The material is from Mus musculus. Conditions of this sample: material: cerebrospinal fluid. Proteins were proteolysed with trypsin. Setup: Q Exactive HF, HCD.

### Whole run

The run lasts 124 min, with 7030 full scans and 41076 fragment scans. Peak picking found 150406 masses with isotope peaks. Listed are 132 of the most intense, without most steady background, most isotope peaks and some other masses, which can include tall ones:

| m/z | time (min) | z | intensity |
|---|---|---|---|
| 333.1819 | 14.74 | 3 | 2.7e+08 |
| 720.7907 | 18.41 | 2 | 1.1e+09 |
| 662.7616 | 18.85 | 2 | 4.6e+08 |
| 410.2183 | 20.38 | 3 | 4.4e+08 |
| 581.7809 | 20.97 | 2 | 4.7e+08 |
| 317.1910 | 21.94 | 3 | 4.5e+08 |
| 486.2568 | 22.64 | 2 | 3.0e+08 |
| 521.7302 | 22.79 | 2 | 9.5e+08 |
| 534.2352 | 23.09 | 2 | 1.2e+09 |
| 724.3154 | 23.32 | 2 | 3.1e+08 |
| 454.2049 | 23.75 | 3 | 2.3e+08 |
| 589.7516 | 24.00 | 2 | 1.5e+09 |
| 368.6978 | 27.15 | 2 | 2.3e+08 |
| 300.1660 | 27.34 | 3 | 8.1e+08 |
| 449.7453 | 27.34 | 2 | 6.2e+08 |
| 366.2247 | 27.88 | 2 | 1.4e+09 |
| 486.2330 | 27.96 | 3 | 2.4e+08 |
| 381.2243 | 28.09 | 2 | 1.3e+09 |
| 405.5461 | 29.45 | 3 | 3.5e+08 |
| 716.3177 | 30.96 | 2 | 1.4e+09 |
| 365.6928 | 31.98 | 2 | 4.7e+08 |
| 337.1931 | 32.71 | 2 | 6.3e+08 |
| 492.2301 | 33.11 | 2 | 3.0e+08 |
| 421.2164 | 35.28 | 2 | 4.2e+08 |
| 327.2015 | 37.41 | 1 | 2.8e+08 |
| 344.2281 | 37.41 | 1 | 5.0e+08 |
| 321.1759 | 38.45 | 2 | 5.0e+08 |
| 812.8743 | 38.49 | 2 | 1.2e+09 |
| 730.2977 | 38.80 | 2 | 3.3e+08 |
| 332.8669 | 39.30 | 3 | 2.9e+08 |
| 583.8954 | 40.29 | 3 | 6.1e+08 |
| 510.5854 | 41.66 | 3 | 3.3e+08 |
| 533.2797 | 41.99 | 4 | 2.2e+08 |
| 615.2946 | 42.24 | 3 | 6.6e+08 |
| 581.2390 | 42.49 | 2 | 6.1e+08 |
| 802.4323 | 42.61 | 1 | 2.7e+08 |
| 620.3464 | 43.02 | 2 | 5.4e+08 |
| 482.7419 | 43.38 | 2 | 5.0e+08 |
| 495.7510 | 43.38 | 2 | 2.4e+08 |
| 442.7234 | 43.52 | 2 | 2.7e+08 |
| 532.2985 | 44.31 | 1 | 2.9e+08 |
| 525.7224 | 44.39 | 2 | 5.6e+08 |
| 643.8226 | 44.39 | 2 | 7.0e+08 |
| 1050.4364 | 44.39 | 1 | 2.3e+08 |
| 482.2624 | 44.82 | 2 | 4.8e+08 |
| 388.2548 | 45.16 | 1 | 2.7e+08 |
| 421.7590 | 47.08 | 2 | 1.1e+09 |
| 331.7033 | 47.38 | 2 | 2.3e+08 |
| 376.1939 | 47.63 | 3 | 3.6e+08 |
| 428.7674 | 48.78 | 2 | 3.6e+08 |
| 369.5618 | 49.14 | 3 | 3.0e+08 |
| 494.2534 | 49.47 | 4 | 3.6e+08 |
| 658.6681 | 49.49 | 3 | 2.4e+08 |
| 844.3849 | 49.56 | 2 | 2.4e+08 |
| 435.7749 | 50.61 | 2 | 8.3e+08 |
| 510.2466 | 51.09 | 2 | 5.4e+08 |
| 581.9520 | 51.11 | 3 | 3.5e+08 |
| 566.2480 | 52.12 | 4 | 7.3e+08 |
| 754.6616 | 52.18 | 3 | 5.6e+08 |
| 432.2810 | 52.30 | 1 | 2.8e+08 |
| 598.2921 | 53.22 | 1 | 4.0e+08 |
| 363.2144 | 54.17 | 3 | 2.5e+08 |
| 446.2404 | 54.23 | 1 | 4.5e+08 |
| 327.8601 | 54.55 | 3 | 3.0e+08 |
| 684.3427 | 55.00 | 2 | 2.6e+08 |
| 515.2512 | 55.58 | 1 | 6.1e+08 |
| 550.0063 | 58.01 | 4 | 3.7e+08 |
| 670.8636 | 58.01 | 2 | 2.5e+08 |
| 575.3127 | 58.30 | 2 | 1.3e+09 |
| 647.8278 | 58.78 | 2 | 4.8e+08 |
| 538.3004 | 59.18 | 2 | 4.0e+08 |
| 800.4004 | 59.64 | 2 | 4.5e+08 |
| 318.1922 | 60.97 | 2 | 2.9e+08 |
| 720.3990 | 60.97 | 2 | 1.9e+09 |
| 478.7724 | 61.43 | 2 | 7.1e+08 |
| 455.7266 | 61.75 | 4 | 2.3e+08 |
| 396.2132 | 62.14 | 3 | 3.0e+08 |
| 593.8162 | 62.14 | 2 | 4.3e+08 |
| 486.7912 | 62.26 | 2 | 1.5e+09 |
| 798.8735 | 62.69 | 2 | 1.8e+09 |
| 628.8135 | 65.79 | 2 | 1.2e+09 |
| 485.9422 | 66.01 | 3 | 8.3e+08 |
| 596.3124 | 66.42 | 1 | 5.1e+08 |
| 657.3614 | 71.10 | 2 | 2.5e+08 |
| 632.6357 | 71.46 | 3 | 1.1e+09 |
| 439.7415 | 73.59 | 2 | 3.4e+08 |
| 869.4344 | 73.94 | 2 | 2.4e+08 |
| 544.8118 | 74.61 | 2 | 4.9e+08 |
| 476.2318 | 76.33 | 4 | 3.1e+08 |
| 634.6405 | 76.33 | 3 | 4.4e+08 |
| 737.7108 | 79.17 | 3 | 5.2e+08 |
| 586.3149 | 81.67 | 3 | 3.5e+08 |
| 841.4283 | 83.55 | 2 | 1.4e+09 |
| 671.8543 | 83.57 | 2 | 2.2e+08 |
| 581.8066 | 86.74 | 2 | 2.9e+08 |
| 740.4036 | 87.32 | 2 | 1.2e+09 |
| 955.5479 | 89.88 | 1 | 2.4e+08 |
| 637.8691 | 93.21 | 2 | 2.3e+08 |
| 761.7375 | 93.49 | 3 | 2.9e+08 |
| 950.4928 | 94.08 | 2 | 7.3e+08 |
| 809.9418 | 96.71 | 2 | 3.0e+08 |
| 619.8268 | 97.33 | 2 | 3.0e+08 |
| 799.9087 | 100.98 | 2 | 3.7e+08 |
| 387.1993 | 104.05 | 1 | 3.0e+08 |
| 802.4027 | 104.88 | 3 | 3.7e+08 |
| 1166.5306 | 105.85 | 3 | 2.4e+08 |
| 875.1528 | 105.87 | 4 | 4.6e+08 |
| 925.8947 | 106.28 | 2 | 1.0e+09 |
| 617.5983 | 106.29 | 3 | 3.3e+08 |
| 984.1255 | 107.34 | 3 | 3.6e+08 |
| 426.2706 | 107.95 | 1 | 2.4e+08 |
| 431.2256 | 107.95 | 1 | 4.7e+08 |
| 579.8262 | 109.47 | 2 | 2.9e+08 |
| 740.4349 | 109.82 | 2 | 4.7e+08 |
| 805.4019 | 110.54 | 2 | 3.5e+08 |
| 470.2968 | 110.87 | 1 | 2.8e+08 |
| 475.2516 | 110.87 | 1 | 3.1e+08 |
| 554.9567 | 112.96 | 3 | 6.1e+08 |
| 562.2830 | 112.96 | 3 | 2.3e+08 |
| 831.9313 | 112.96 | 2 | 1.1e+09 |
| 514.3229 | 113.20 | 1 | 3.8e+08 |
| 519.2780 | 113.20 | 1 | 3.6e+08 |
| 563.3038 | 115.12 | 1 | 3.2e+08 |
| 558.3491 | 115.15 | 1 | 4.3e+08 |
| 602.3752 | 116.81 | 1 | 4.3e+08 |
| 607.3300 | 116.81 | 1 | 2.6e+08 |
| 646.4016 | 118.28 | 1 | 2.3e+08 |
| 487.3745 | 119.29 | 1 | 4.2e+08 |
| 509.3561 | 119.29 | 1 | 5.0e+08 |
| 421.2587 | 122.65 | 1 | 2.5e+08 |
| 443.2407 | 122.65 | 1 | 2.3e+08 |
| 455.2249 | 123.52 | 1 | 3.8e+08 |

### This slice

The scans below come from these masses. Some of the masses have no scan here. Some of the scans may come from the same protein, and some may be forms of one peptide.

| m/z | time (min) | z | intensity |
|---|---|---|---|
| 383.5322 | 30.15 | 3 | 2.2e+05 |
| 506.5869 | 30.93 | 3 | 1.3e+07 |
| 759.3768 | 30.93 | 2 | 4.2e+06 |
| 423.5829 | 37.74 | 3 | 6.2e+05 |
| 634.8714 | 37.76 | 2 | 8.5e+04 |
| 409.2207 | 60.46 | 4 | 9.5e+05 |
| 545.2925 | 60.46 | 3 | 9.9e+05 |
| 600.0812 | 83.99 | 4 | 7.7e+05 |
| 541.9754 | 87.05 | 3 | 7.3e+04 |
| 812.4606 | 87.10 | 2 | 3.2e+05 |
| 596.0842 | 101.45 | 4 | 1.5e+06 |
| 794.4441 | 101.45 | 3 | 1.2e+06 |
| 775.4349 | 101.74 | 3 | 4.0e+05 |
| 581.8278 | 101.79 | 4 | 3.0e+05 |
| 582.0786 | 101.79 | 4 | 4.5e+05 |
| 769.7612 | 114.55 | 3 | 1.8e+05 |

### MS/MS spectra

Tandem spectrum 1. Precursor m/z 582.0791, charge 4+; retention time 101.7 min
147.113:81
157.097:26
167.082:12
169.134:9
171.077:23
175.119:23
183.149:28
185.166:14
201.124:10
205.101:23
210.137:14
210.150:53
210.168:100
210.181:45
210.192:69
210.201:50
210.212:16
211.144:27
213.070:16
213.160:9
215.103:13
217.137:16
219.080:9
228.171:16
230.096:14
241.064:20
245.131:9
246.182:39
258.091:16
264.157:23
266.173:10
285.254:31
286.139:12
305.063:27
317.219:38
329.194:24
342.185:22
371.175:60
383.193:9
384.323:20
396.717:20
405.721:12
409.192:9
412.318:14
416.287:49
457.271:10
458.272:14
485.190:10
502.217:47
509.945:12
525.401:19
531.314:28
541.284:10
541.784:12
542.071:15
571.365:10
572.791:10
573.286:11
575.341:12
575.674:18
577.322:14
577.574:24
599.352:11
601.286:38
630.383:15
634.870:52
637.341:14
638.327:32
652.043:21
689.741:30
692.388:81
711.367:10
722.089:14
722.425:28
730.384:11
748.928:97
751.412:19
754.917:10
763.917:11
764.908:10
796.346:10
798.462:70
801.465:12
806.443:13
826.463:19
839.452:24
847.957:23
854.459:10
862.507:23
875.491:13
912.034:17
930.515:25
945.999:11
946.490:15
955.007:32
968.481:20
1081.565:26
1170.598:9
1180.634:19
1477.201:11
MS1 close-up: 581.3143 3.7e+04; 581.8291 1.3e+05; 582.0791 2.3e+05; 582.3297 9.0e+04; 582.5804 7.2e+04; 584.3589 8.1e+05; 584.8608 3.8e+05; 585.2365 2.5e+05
Interpretation: C(cam)PLMVKVLDAVRGSPAVDVAVK selected as M+1 99%
Peaks accounted for:
ion	m/z
y1	147.11
int(PL-28)	183.15
int(VL-28)	185.17
int(PL)	211.14
int(VL)	213.16
int(VD)	215.10
int(LM-28)	217.14
y2-18	228.17
a2	230.10
int(LM)	245.13
y2	246.18
b2	258.09
int(DAV)	286.14
y3	317.22
int(PLM)	342.19
b3	371.18
int(PAVD)	383.19
b7-18(2+)	405.72
y4	416.29
b4	502.22
y5	531.31
a5	573.29
y17(3+)	575.34
y17(3+) M+1	575.67
p-18(4+)	577.32
p-17(4+)	577.57
y12(2+)	599.35
b5	601.29
y6	630.38
y13(2+)	634.87
y19(3+)	652.04
y20(3+)	689.74
y14(2+)	692.39
b6-18	711.37
y21(3+)	722.09
y21(3+) M+1	722.43
y15(2+)	748.93
b14(2+)	763.92
b16-17(2+)	839.45
b16(2+)	847.96
y17(2+)	862.51
y18(2+)	912.03
b18-18(2+)	946.00
b18-17(2+)	946.49
b18(2+)	955.01

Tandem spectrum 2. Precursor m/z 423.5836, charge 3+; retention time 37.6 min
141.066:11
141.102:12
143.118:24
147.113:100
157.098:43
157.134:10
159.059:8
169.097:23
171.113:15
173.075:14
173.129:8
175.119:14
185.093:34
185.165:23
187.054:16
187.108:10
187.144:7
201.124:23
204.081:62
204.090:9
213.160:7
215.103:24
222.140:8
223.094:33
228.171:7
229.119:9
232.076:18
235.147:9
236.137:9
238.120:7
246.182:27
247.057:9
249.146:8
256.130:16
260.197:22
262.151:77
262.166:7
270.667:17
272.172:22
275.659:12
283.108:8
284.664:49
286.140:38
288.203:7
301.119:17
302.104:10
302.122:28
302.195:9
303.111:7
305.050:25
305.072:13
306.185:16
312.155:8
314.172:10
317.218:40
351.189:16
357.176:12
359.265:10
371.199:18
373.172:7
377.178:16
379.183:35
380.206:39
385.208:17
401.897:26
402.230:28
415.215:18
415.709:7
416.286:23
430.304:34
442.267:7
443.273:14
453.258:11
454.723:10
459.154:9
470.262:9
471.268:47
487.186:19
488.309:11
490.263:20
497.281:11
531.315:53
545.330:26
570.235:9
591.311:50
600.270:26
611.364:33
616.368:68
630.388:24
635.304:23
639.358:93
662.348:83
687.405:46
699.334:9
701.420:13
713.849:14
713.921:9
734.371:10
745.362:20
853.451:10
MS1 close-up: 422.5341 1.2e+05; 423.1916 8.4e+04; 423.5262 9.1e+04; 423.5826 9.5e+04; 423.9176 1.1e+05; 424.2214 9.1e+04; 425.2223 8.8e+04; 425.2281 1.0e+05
Interpretation: AVRGSPAVDVAVK 99%
Peaks accounted for:
ion	m/z
a2	143.12
y1	147.11
b2	171.11
y2-18	228.17
b5(2+)	236.14
int(SPA-18)	238.12
y2	246.18
int(SPA)	256.13
b6-18(2+)	275.66
b6(2+)	284.66
int(AVD)	286.14
int(VDV)	314.17
y3	317.22
int(AVDV)	385.21
y4	416.29
a5	443.27
b5-18	453.26
b5	471.27
y5	531.32
a7	611.36
y6	630.39
b7	639.36
y7	701.42
b9	853.45

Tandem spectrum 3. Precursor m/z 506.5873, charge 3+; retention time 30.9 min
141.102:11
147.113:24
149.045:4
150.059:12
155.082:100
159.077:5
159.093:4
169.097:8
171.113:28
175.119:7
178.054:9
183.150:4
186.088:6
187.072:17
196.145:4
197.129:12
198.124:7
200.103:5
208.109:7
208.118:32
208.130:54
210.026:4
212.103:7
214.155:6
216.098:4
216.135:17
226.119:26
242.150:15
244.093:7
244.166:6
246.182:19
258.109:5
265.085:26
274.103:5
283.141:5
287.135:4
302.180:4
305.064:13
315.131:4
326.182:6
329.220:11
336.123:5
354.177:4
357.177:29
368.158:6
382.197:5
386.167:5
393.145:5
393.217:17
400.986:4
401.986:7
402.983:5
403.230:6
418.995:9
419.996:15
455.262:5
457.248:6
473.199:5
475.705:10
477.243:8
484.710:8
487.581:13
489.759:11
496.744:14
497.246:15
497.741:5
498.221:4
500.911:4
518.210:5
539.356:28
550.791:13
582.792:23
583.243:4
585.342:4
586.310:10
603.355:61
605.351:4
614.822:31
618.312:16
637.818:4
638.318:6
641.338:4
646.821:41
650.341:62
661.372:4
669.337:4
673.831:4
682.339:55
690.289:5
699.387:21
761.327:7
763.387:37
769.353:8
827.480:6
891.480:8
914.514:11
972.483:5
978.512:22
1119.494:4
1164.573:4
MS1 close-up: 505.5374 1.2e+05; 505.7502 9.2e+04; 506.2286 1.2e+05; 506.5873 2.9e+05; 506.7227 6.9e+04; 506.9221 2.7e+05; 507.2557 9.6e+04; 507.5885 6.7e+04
Interpretation: GPAGAGESKC(cam)PLM(ox)VK 99%
Peaks accounted for:
ion	m/z
y1	147.11
b2	155.08
int(GAG)	186.09
a3	198.12
int(AGA)	200.10
b3-18	208.11
b3	226.12
y2	246.18
int(AGE)	258.11
int(GES)	274.10
b4	283.14
y5(2+)	302.18
int(GAGE)	315.13
a5	326.18
y3-64	329.22
b5	354.18
y6(2+)	382.20
y3	393.22
int(PLM(ox)V)	457.25
y14(3+)	487.58
y8(2+)	489.76
b11-17(2+)	498.22
p-17(3+)	500.91
int(C(cam)PLM(ox))	518.21
y5-64	539.36
y10-64(2+)	550.79
y10(2+)	582.79
y11-64(2+)	586.31
y5	603.36
y12-64(2+)	614.82
y11(2+)	618.31
y12-18(2+)	637.82
y12-18(2+) M+1	638.32
y12(2+)	646.82
y13-64(2+)	650.34
y13-17(2+)	673.83
y13(2+)	682.34
y6-64	699.39
y6	763.39
y7-64	827.48
y7	891.48
y8-64	914.51
y8	978.51
y10	1164.57

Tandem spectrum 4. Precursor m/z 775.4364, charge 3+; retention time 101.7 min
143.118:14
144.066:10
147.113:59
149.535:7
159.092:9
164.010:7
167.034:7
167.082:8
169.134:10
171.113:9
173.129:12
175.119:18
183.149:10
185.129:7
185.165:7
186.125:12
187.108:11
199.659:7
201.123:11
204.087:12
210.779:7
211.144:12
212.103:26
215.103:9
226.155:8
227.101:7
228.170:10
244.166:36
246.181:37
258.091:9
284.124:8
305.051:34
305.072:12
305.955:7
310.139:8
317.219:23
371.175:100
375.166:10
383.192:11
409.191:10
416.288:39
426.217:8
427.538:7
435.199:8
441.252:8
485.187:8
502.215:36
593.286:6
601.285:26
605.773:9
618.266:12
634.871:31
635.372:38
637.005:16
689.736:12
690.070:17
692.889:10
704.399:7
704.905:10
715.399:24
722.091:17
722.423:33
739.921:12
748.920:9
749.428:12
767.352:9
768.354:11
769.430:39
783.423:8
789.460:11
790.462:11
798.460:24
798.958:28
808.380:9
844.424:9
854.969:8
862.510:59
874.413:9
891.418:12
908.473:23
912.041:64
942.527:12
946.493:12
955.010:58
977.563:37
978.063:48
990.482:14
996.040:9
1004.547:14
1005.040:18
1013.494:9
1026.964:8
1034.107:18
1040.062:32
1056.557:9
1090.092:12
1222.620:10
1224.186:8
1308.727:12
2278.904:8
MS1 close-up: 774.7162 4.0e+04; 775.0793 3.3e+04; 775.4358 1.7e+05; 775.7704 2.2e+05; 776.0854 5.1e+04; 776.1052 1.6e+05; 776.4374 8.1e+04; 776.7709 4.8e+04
Against scan 2, this peptide measures about 1055.56 Da heavier. Recurring here: that scan's y1, y2, y3 and y4.
Interpretation: C(cam)PLMVKVLDAVRGSPAVDVAVK 99%
Peaks accounted for:
ion	m/z
int(AV-28)	143.12
y1	147.11
int(AV)	171.11
int(PL-28)	183.15
int(VD-28)	187.11
int(PL)	211.14
int(VD)	215.10
y2-18	228.17
y2	246.18
b2	258.09
y3	317.22
b3	371.18
int(PAVD)	383.19
y4	416.29
int(PLMV)	441.25
b4	502.22
b5	601.29
y13(2+)	634.87
y13(2+) M+1	635.37
y20(3+)	689.74
y20(3+) M+1	690.07
y21(3+)	722.09
y21(3+) M+1	722.42
y15-18(2+)	739.92
y15(2+)	748.92
y15(2+) M+1	749.43
p-18(3+)	769.43
y16-18(2+)	789.46
y17(2+)	862.51
y18(2+)	912.04
y10	942.53
b18-17(2+)	946.49
b18(2+)	955.01
y19(2+)	977.56
y19(2+) M+1	978.06
b19(2+)	1004.55
b19(2+) M+1	1005.04
y20(2+)	1034.11
b20(2+)	1040.06
b9	1056.56

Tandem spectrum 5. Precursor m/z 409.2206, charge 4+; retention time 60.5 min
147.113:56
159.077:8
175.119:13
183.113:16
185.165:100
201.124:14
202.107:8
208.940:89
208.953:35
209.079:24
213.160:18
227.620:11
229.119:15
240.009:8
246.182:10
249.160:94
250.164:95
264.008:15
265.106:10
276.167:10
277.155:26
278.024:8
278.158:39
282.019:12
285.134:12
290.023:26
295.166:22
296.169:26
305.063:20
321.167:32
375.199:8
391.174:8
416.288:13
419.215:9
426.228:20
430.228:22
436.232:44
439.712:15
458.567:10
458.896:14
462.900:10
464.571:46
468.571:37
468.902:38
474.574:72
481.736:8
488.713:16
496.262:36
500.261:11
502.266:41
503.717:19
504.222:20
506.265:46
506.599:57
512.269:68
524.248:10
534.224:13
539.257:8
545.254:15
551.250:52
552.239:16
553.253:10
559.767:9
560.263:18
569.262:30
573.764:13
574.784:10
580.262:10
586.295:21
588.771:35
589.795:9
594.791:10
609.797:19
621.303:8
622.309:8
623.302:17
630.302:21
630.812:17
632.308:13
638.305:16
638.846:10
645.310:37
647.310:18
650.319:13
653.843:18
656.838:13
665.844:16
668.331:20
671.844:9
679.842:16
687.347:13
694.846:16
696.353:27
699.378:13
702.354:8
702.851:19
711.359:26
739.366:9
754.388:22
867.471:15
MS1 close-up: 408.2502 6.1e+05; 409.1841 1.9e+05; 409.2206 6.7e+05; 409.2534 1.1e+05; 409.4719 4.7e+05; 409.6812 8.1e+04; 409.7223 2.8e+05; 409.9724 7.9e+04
Against scan 2, this peptide measures about 365.12 Da heavier. Shared peaks include that scan's y1, y2 and y4.
Interpretation: VLDAVRGSPAVDVAVK with a calcium ion in place of two protons (+37.947 Da) (unlocalised) 90%
Peaks accounted for:
ion	m/z
y1	147.11
a2	185.17
b2	213.16
y2	246.18
y5(2+)	285.13
y4	416.29
y13(3+)	436.23
y14(3+)	474.57
y10-18(2+)	481.74
y15(3+)	512.27
y5-18	551.25
y5-17	552.24
y5	569.26
b12(2+)	609.80
y6-18	650.32
y13(2+)	653.84
y6	668.33
b14(2+)	694.85
y14-18(2+)	702.35
y14-17(2+)	702.85
y14(2+)	711.36
y7	739.37

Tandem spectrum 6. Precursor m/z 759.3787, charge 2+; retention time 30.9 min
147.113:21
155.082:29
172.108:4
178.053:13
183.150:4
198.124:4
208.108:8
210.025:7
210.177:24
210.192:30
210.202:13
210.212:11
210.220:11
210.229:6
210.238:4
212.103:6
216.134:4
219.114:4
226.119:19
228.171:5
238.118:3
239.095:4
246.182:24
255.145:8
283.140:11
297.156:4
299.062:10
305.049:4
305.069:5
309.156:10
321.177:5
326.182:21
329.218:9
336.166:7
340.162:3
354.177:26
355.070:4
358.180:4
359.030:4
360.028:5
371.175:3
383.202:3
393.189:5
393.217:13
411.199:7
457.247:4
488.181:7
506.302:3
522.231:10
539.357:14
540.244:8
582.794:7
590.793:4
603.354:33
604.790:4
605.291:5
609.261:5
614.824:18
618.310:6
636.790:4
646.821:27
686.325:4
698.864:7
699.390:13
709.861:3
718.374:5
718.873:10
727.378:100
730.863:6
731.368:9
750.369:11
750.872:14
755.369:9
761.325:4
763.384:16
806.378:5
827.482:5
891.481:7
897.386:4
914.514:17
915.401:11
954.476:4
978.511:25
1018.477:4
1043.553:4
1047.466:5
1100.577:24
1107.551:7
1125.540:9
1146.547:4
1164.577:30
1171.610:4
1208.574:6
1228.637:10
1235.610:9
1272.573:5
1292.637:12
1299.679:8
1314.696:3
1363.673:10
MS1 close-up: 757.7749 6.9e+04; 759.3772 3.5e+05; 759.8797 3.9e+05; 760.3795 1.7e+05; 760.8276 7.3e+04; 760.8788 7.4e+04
The same neutral mass as scan 3, in a different charge state and at about the same time. Recurring here: scan 3's y5, y6, y7, y8, y10, y10(2+), y11(2+) and y12(2+).
Interpretation: GPAGAGESKC(cam)PLM(ox)VK 99%
Peaks accounted for:
ion	m/z
y1	147.11
b2	155.08
a3	198.12
b3-18	208.11
int(SK)	216.13
b3	226.12
y2-18	228.17
y2	246.18
a4	255.15
b4	283.14
int(PAGA)	297.16
a5	326.18
y3-64	329.22
b5-18	336.17
b5	354.18
int(PLM(ox))	358.18
int(C(cam)PL)	371.18
a6	383.20
b6-18	393.19
y3	393.22
b6	411.20
int(PLM(ox)V)	457.25
y4	506.30
b7-18	522.23
y5-64	539.36
b7	540.24
y10(2+)	582.79
y5	603.35
b8-18	609.26
y12-64(2+)	614.82
y11(2+)	618.31
b13(2+)	636.79
y12(2+)	646.82
b14(2+)	686.33
y14-64(2+)	698.86
y6-64	699.39
a9	727.38
y14(2+)	730.86
y14(2+) M+1	731.37
p-18(2+)	750.37
p-18(2+) M+1	750.87
b9	755.37
y6	763.38
y7-64	827.48
y7	891.48
b10-18	897.39
y8-64	914.51
b10	915.40
y8	978.51
y9-64	1043.55
y10-64	1100.58
y9	1107.55
b12	1125.54
y10	1164.58
y11-64	1171.61
b13-64	1208.57
y12-64	1228.64
y11	1235.61
b13	1272.57
y12	1292.64
y13-64	1299.68
y13	1363.67

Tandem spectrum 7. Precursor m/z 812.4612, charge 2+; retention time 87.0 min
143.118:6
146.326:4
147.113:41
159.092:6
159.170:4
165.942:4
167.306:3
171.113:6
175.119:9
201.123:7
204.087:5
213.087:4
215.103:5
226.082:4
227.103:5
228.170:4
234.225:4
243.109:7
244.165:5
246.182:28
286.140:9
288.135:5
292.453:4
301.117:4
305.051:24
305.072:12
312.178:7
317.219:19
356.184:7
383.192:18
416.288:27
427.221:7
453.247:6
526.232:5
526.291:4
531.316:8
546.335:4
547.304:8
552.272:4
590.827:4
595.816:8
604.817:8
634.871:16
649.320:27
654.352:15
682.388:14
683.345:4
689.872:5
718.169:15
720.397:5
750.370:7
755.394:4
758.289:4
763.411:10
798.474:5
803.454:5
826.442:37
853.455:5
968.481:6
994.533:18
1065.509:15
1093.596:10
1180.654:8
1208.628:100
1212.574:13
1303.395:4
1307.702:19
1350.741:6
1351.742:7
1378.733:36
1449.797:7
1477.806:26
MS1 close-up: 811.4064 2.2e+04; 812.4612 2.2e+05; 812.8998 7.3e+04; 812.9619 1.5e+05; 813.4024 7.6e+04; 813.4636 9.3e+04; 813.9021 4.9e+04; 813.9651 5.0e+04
Relative to scan 5, the neutral mass is about 9.95 Da lighter. The peaks in common include that scan's y1, y2 and y4. Shifted by that mass, divided by the ion's charge: scan 5's b12(2+) to 604.82, b14(2+) to 689.87.
Interpretation: (fo)-VLDAVRGSPAVDVAVK 85%; something unlisted 15%
Peaks accounted for:
ion	m/z
int(AV-28)	143.12
y1	147.11
int(AV)	171.11
int(VD)	215.10
y2-18	228.17
y2	246.18
int(DAV)	286.14
y3	317.22
b3	356.18
int(PAVD)	383.19
y4	416.29
b4	427.22
b9-18(2+)	453.25
b5	526.29
y5	531.32
b11(2+)	547.30
b12-18(2+)	595.82
b12(2+)	604.82
y13(2+)	634.87
b13(2+)	654.35
b6	682.39
b14(2+)	689.87
y8	798.47
p-18(2+)	803.45
b8	826.44
b10	994.53
b11	1093.60
b12	1208.63
b13	1307.70
a14	1350.74
a14 M+1	1351.74
b14	1378.73
b15	1477.81

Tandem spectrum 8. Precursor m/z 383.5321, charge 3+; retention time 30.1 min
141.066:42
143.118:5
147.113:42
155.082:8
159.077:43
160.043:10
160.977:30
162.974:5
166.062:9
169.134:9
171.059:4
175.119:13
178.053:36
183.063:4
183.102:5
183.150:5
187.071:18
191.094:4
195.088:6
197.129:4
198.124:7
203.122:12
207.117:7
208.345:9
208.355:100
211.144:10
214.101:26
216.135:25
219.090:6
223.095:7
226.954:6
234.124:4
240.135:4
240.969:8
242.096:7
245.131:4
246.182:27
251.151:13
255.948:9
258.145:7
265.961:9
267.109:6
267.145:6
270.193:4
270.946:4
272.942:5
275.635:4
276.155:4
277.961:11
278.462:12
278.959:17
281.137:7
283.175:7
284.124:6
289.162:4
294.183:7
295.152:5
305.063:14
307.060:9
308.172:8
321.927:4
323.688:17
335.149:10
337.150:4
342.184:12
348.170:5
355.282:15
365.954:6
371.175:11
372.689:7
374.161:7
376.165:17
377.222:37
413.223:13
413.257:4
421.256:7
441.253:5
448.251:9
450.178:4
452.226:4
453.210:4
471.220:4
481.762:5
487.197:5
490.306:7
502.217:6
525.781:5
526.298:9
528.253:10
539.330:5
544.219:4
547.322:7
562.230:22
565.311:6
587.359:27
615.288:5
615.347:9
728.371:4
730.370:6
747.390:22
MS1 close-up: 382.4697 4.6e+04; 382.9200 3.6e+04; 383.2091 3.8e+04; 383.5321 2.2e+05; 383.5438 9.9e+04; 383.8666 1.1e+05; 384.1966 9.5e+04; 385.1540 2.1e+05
Interpretation: GESKC(cam)PLMVK 99%
Peaks accounted for:
ion	m/z
y1	147.11
a2	159.08
b2	187.07
y2	246.18
y5(2+)	294.18
int(PLM)	342.18
int(C(cam)PL)	371.18
int(SKC(cam))	376.17
y3	377.22
int(PLMV)	441.25
y8(2+)	481.76
y4	490.31
int(C(cam)PLM)	502.22
b5-18	544.22
b5	562.23
y5	587.36
y6-17	730.37
y6	747.39

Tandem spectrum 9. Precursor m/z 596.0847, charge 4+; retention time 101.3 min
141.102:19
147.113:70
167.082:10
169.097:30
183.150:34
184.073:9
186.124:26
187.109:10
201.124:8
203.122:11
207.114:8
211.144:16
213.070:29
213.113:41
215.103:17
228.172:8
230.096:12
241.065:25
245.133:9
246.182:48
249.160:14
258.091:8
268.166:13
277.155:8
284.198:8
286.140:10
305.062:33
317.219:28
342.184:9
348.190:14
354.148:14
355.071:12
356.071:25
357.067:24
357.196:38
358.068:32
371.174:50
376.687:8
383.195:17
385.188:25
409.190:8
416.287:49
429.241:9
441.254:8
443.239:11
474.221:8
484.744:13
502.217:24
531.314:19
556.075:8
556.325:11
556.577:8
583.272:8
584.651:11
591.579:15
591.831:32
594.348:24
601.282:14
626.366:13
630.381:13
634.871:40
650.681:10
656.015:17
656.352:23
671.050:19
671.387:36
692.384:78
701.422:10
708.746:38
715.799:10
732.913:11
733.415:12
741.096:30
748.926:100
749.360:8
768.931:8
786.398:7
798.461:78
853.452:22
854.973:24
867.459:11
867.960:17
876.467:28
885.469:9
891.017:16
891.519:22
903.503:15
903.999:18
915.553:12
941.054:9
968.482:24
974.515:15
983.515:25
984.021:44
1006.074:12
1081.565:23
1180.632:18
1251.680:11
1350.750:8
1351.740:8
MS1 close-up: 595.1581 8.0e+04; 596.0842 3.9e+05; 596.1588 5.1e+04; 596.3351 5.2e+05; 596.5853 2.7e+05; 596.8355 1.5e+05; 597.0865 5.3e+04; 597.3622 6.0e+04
Compared with scan 4, this peptide measures about 57.02 Da heavier. The peaks in common include scan 4's b4, b5, y1, y2, y3, y4, y13(2+) and y15(2+). Shifted by that mass, divided by the ion's charge: that scan's b18(2+) to 983.52, y17(2+) to 891.02, y19(2+) to 1006.07, y20(3+) to 708.75, y21(3+) to 741.10.
Interpretation: C(cam)PLMVK(cam)VLDAVRGSPAVDVAVK 90%
Peaks accounted for:
ion	m/z
int(PA-28)	141.10
y1	147.11
int(PA)	169.10
int(PL-28)	183.15
int(VD-28)	187.11
int(PL)	211.14
int(VD)	215.10
y2-18	228.17
a2	230.10
int(LM)	245.13
y2	246.18
b2	258.09
int(PAV)	268.17
int(DAV)	286.14
y3	317.22
int(PLM)	342.18
b3	371.17
int(PAVD)	383.20
b6-17(2+)	385.19
y4	416.29
int(PLMV)	441.25
b7(2+)	443.24
a4	474.22
b4	502.22
y5	531.31
y21(4+)	556.08
y21(4+) M+1	556.33
y21(4+) M+2	556.58
b5-18	583.27
b16(3+)	584.65
p-18(4+)	591.58
p-17(4+)	591.83
y17(3+)	594.35
b5	601.28
int(PLMVK(cam))	626.37
y6	630.38
y13(2+)	634.87
b18(3+)	656.02
b18(3+) M+1	656.35
y19(3+)	671.05
y19(3+) M+1	671.39
y14(2+)	692.38
y7	701.42
y20(3+)	708.75
y21(3+)	741.10
y15(2+)	748.93
b6	786.40
b7-18	867.46
b16-17(2+)	867.96
b16(2+)	876.47
b7	885.47
y17(2+)	891.02
y17(2+) M+1	891.52
b18-18(2+)	974.52
b18(2+)	983.52
b18(2+) M+1	984.02
y19(2+)	1006.07

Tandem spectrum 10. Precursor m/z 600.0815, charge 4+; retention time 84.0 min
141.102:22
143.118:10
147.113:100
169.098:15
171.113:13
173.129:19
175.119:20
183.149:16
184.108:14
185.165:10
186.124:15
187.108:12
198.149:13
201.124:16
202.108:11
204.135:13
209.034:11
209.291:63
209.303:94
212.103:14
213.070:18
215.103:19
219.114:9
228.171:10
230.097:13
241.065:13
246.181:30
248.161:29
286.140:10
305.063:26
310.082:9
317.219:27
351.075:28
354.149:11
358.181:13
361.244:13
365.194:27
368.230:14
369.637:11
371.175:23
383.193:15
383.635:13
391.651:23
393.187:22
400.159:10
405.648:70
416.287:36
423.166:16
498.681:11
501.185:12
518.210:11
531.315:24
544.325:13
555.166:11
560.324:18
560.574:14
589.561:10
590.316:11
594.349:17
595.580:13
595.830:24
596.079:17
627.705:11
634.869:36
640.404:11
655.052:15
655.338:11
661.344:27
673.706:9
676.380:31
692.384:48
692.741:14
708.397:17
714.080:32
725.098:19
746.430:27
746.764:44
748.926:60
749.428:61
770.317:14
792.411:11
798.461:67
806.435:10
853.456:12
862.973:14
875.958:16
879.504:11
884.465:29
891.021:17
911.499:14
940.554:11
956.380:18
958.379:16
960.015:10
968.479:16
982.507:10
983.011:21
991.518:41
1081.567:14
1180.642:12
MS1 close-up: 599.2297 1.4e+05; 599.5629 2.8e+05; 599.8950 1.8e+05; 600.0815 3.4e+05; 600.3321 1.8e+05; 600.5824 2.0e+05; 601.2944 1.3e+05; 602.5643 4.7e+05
Against scan 9, the neutral mass is about 15.99 Da heavier. Recurring here: scan 9's y3, y4, y5, y13(2+), y14(2+), y15(2+), y17(2+) and y17(3+). Moved by the same mass, divided by the ion's charge: scan 9's b4 to 518.21, b16(2+) to 884.47, b18(2+) to 991.52, b18(3+) to 661.34, y19(3+) to 676.38.
Interpretation: C(cam)PLM(ox)VK(cam)VLDAVRGSPAVDVAVK 70%; something unlisted 30%
Peaks accounted for:
ion	m/z
y1	147.11
y2-18	228.17
a2	230.10
y2	246.18
int(DAV)	286.14
y3	317.22
int(PLM(ox))	358.18
b3	371.18
int(PAVD)	383.19
b6-17(2+)	393.19
y4	416.29
b4	518.21
y5	531.32
y17(3+)	594.35
p-18(4+)	595.58
p-17(4+)	595.83
p-17(4+) M+1	596.08
y13(2+)	634.87
b18(3+)	661.34
y19(3+)	676.38
y14(2+)	692.38
y20(3+)	714.08
y21(3+)	746.43
y21(3+) M+1	746.76
y15(2+)	748.93
y15(2+) M+1	749.43
b16-17(2+)	875.96
b16(2+)	884.47
y17(2+)	891.02
y18(2+)	940.55
b18-18(2+)	982.51
b18-17(2+)	983.01
b18(2+)	991.52

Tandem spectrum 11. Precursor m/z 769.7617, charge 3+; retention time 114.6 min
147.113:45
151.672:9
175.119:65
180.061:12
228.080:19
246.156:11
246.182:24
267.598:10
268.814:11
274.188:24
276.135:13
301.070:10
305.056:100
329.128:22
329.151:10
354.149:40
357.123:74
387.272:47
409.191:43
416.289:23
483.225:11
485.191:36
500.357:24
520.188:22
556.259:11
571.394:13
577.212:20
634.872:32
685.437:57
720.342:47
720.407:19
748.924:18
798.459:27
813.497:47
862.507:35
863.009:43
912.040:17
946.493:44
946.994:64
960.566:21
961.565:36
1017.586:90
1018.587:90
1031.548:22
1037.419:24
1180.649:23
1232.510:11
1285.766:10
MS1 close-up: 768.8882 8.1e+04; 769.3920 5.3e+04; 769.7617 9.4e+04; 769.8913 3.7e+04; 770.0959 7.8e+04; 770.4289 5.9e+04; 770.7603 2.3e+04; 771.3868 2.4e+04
Interpretation: C(pyrocam)PLMVKVLDAVRGSPAVDVAVK 40%; something unlisted 60%
Peaks accounted for:
ion	m/z
y1	147.11
y2	246.18
b3	354.15
y4	416.29
b4	485.19
y13(2+)	634.87
y15(2+)	748.92
y17(2+)	862.51
y17(2+) M+1	863.01
y18(2+)	912.04
b18(2+)	946.49
b18(2+) M+1	946.99
b20(2+)	1031.55

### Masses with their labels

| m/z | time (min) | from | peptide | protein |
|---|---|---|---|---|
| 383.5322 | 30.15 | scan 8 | GESKC(cam)PLMVK | Ttr |
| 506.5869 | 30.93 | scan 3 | GPAGAGESKC(cam)PLM(ox)VK | Ttr |
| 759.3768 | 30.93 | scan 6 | GPAGAGESKC(cam)PLM(ox)VK | Ttr |
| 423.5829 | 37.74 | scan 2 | AVRGSPAVDVAVK | Ttr |
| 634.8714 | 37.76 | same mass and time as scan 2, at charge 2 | AVRGSPAVDVAVK | Ttr |
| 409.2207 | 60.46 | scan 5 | VLDAVRGSPAVDVAVK with a calcium ion in place of two protons (+37.947 Da) (unlocalised) | Ttr |
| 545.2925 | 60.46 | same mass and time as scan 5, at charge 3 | VLDAVRGSPAVDVAVK + a calcium ion in place of two protons (+37.947 Da) (site open) | Ttr |
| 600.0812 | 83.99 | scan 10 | C(cam)PLM(ox)VK(cam)VLDAVRGSPAVDVAVK (uncertain) | Ttr, if the peptide is right |
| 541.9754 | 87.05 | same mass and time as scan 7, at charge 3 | (fo)-VLDAVRGSPAVDVAVK | Ttr |
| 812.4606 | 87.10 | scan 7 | (fo)-VLDAVRGSPAVDVAVK | Ttr |
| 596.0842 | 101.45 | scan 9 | C(cam)PLMVK(cam)VLDAVRGSPAVDVAVK | Ttr |
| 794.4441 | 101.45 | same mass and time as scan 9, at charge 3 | C(cam)PLMVK(cam)VLDAVRGSPAVDVAVK | Ttr |
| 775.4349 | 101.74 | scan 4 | C(cam)PLMVKVLDAVRGSPAVDVAVK | Ttr |
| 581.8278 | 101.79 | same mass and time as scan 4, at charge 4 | C(cam)PLMVKVLDAVRGSPAVDVAVK | Ttr |
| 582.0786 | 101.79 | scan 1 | C(cam)PLMVKVLDAVRGSPAVDVAVK selected as M+1 | Ttr |
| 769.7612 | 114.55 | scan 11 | C(pyrocam)PLMVKVLDAVRGSPAVDVAVK (only a guess) | Ttr, if the peptide is right |

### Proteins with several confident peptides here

- Scans 1, 2, 3, 4, 5, 6, 7, 8 and 9: 5 peptides of Transthyretin (Ttr, P07309). These scans cover residues 21-51 of its 147 residues. Scans 10 and 11 may belong here too.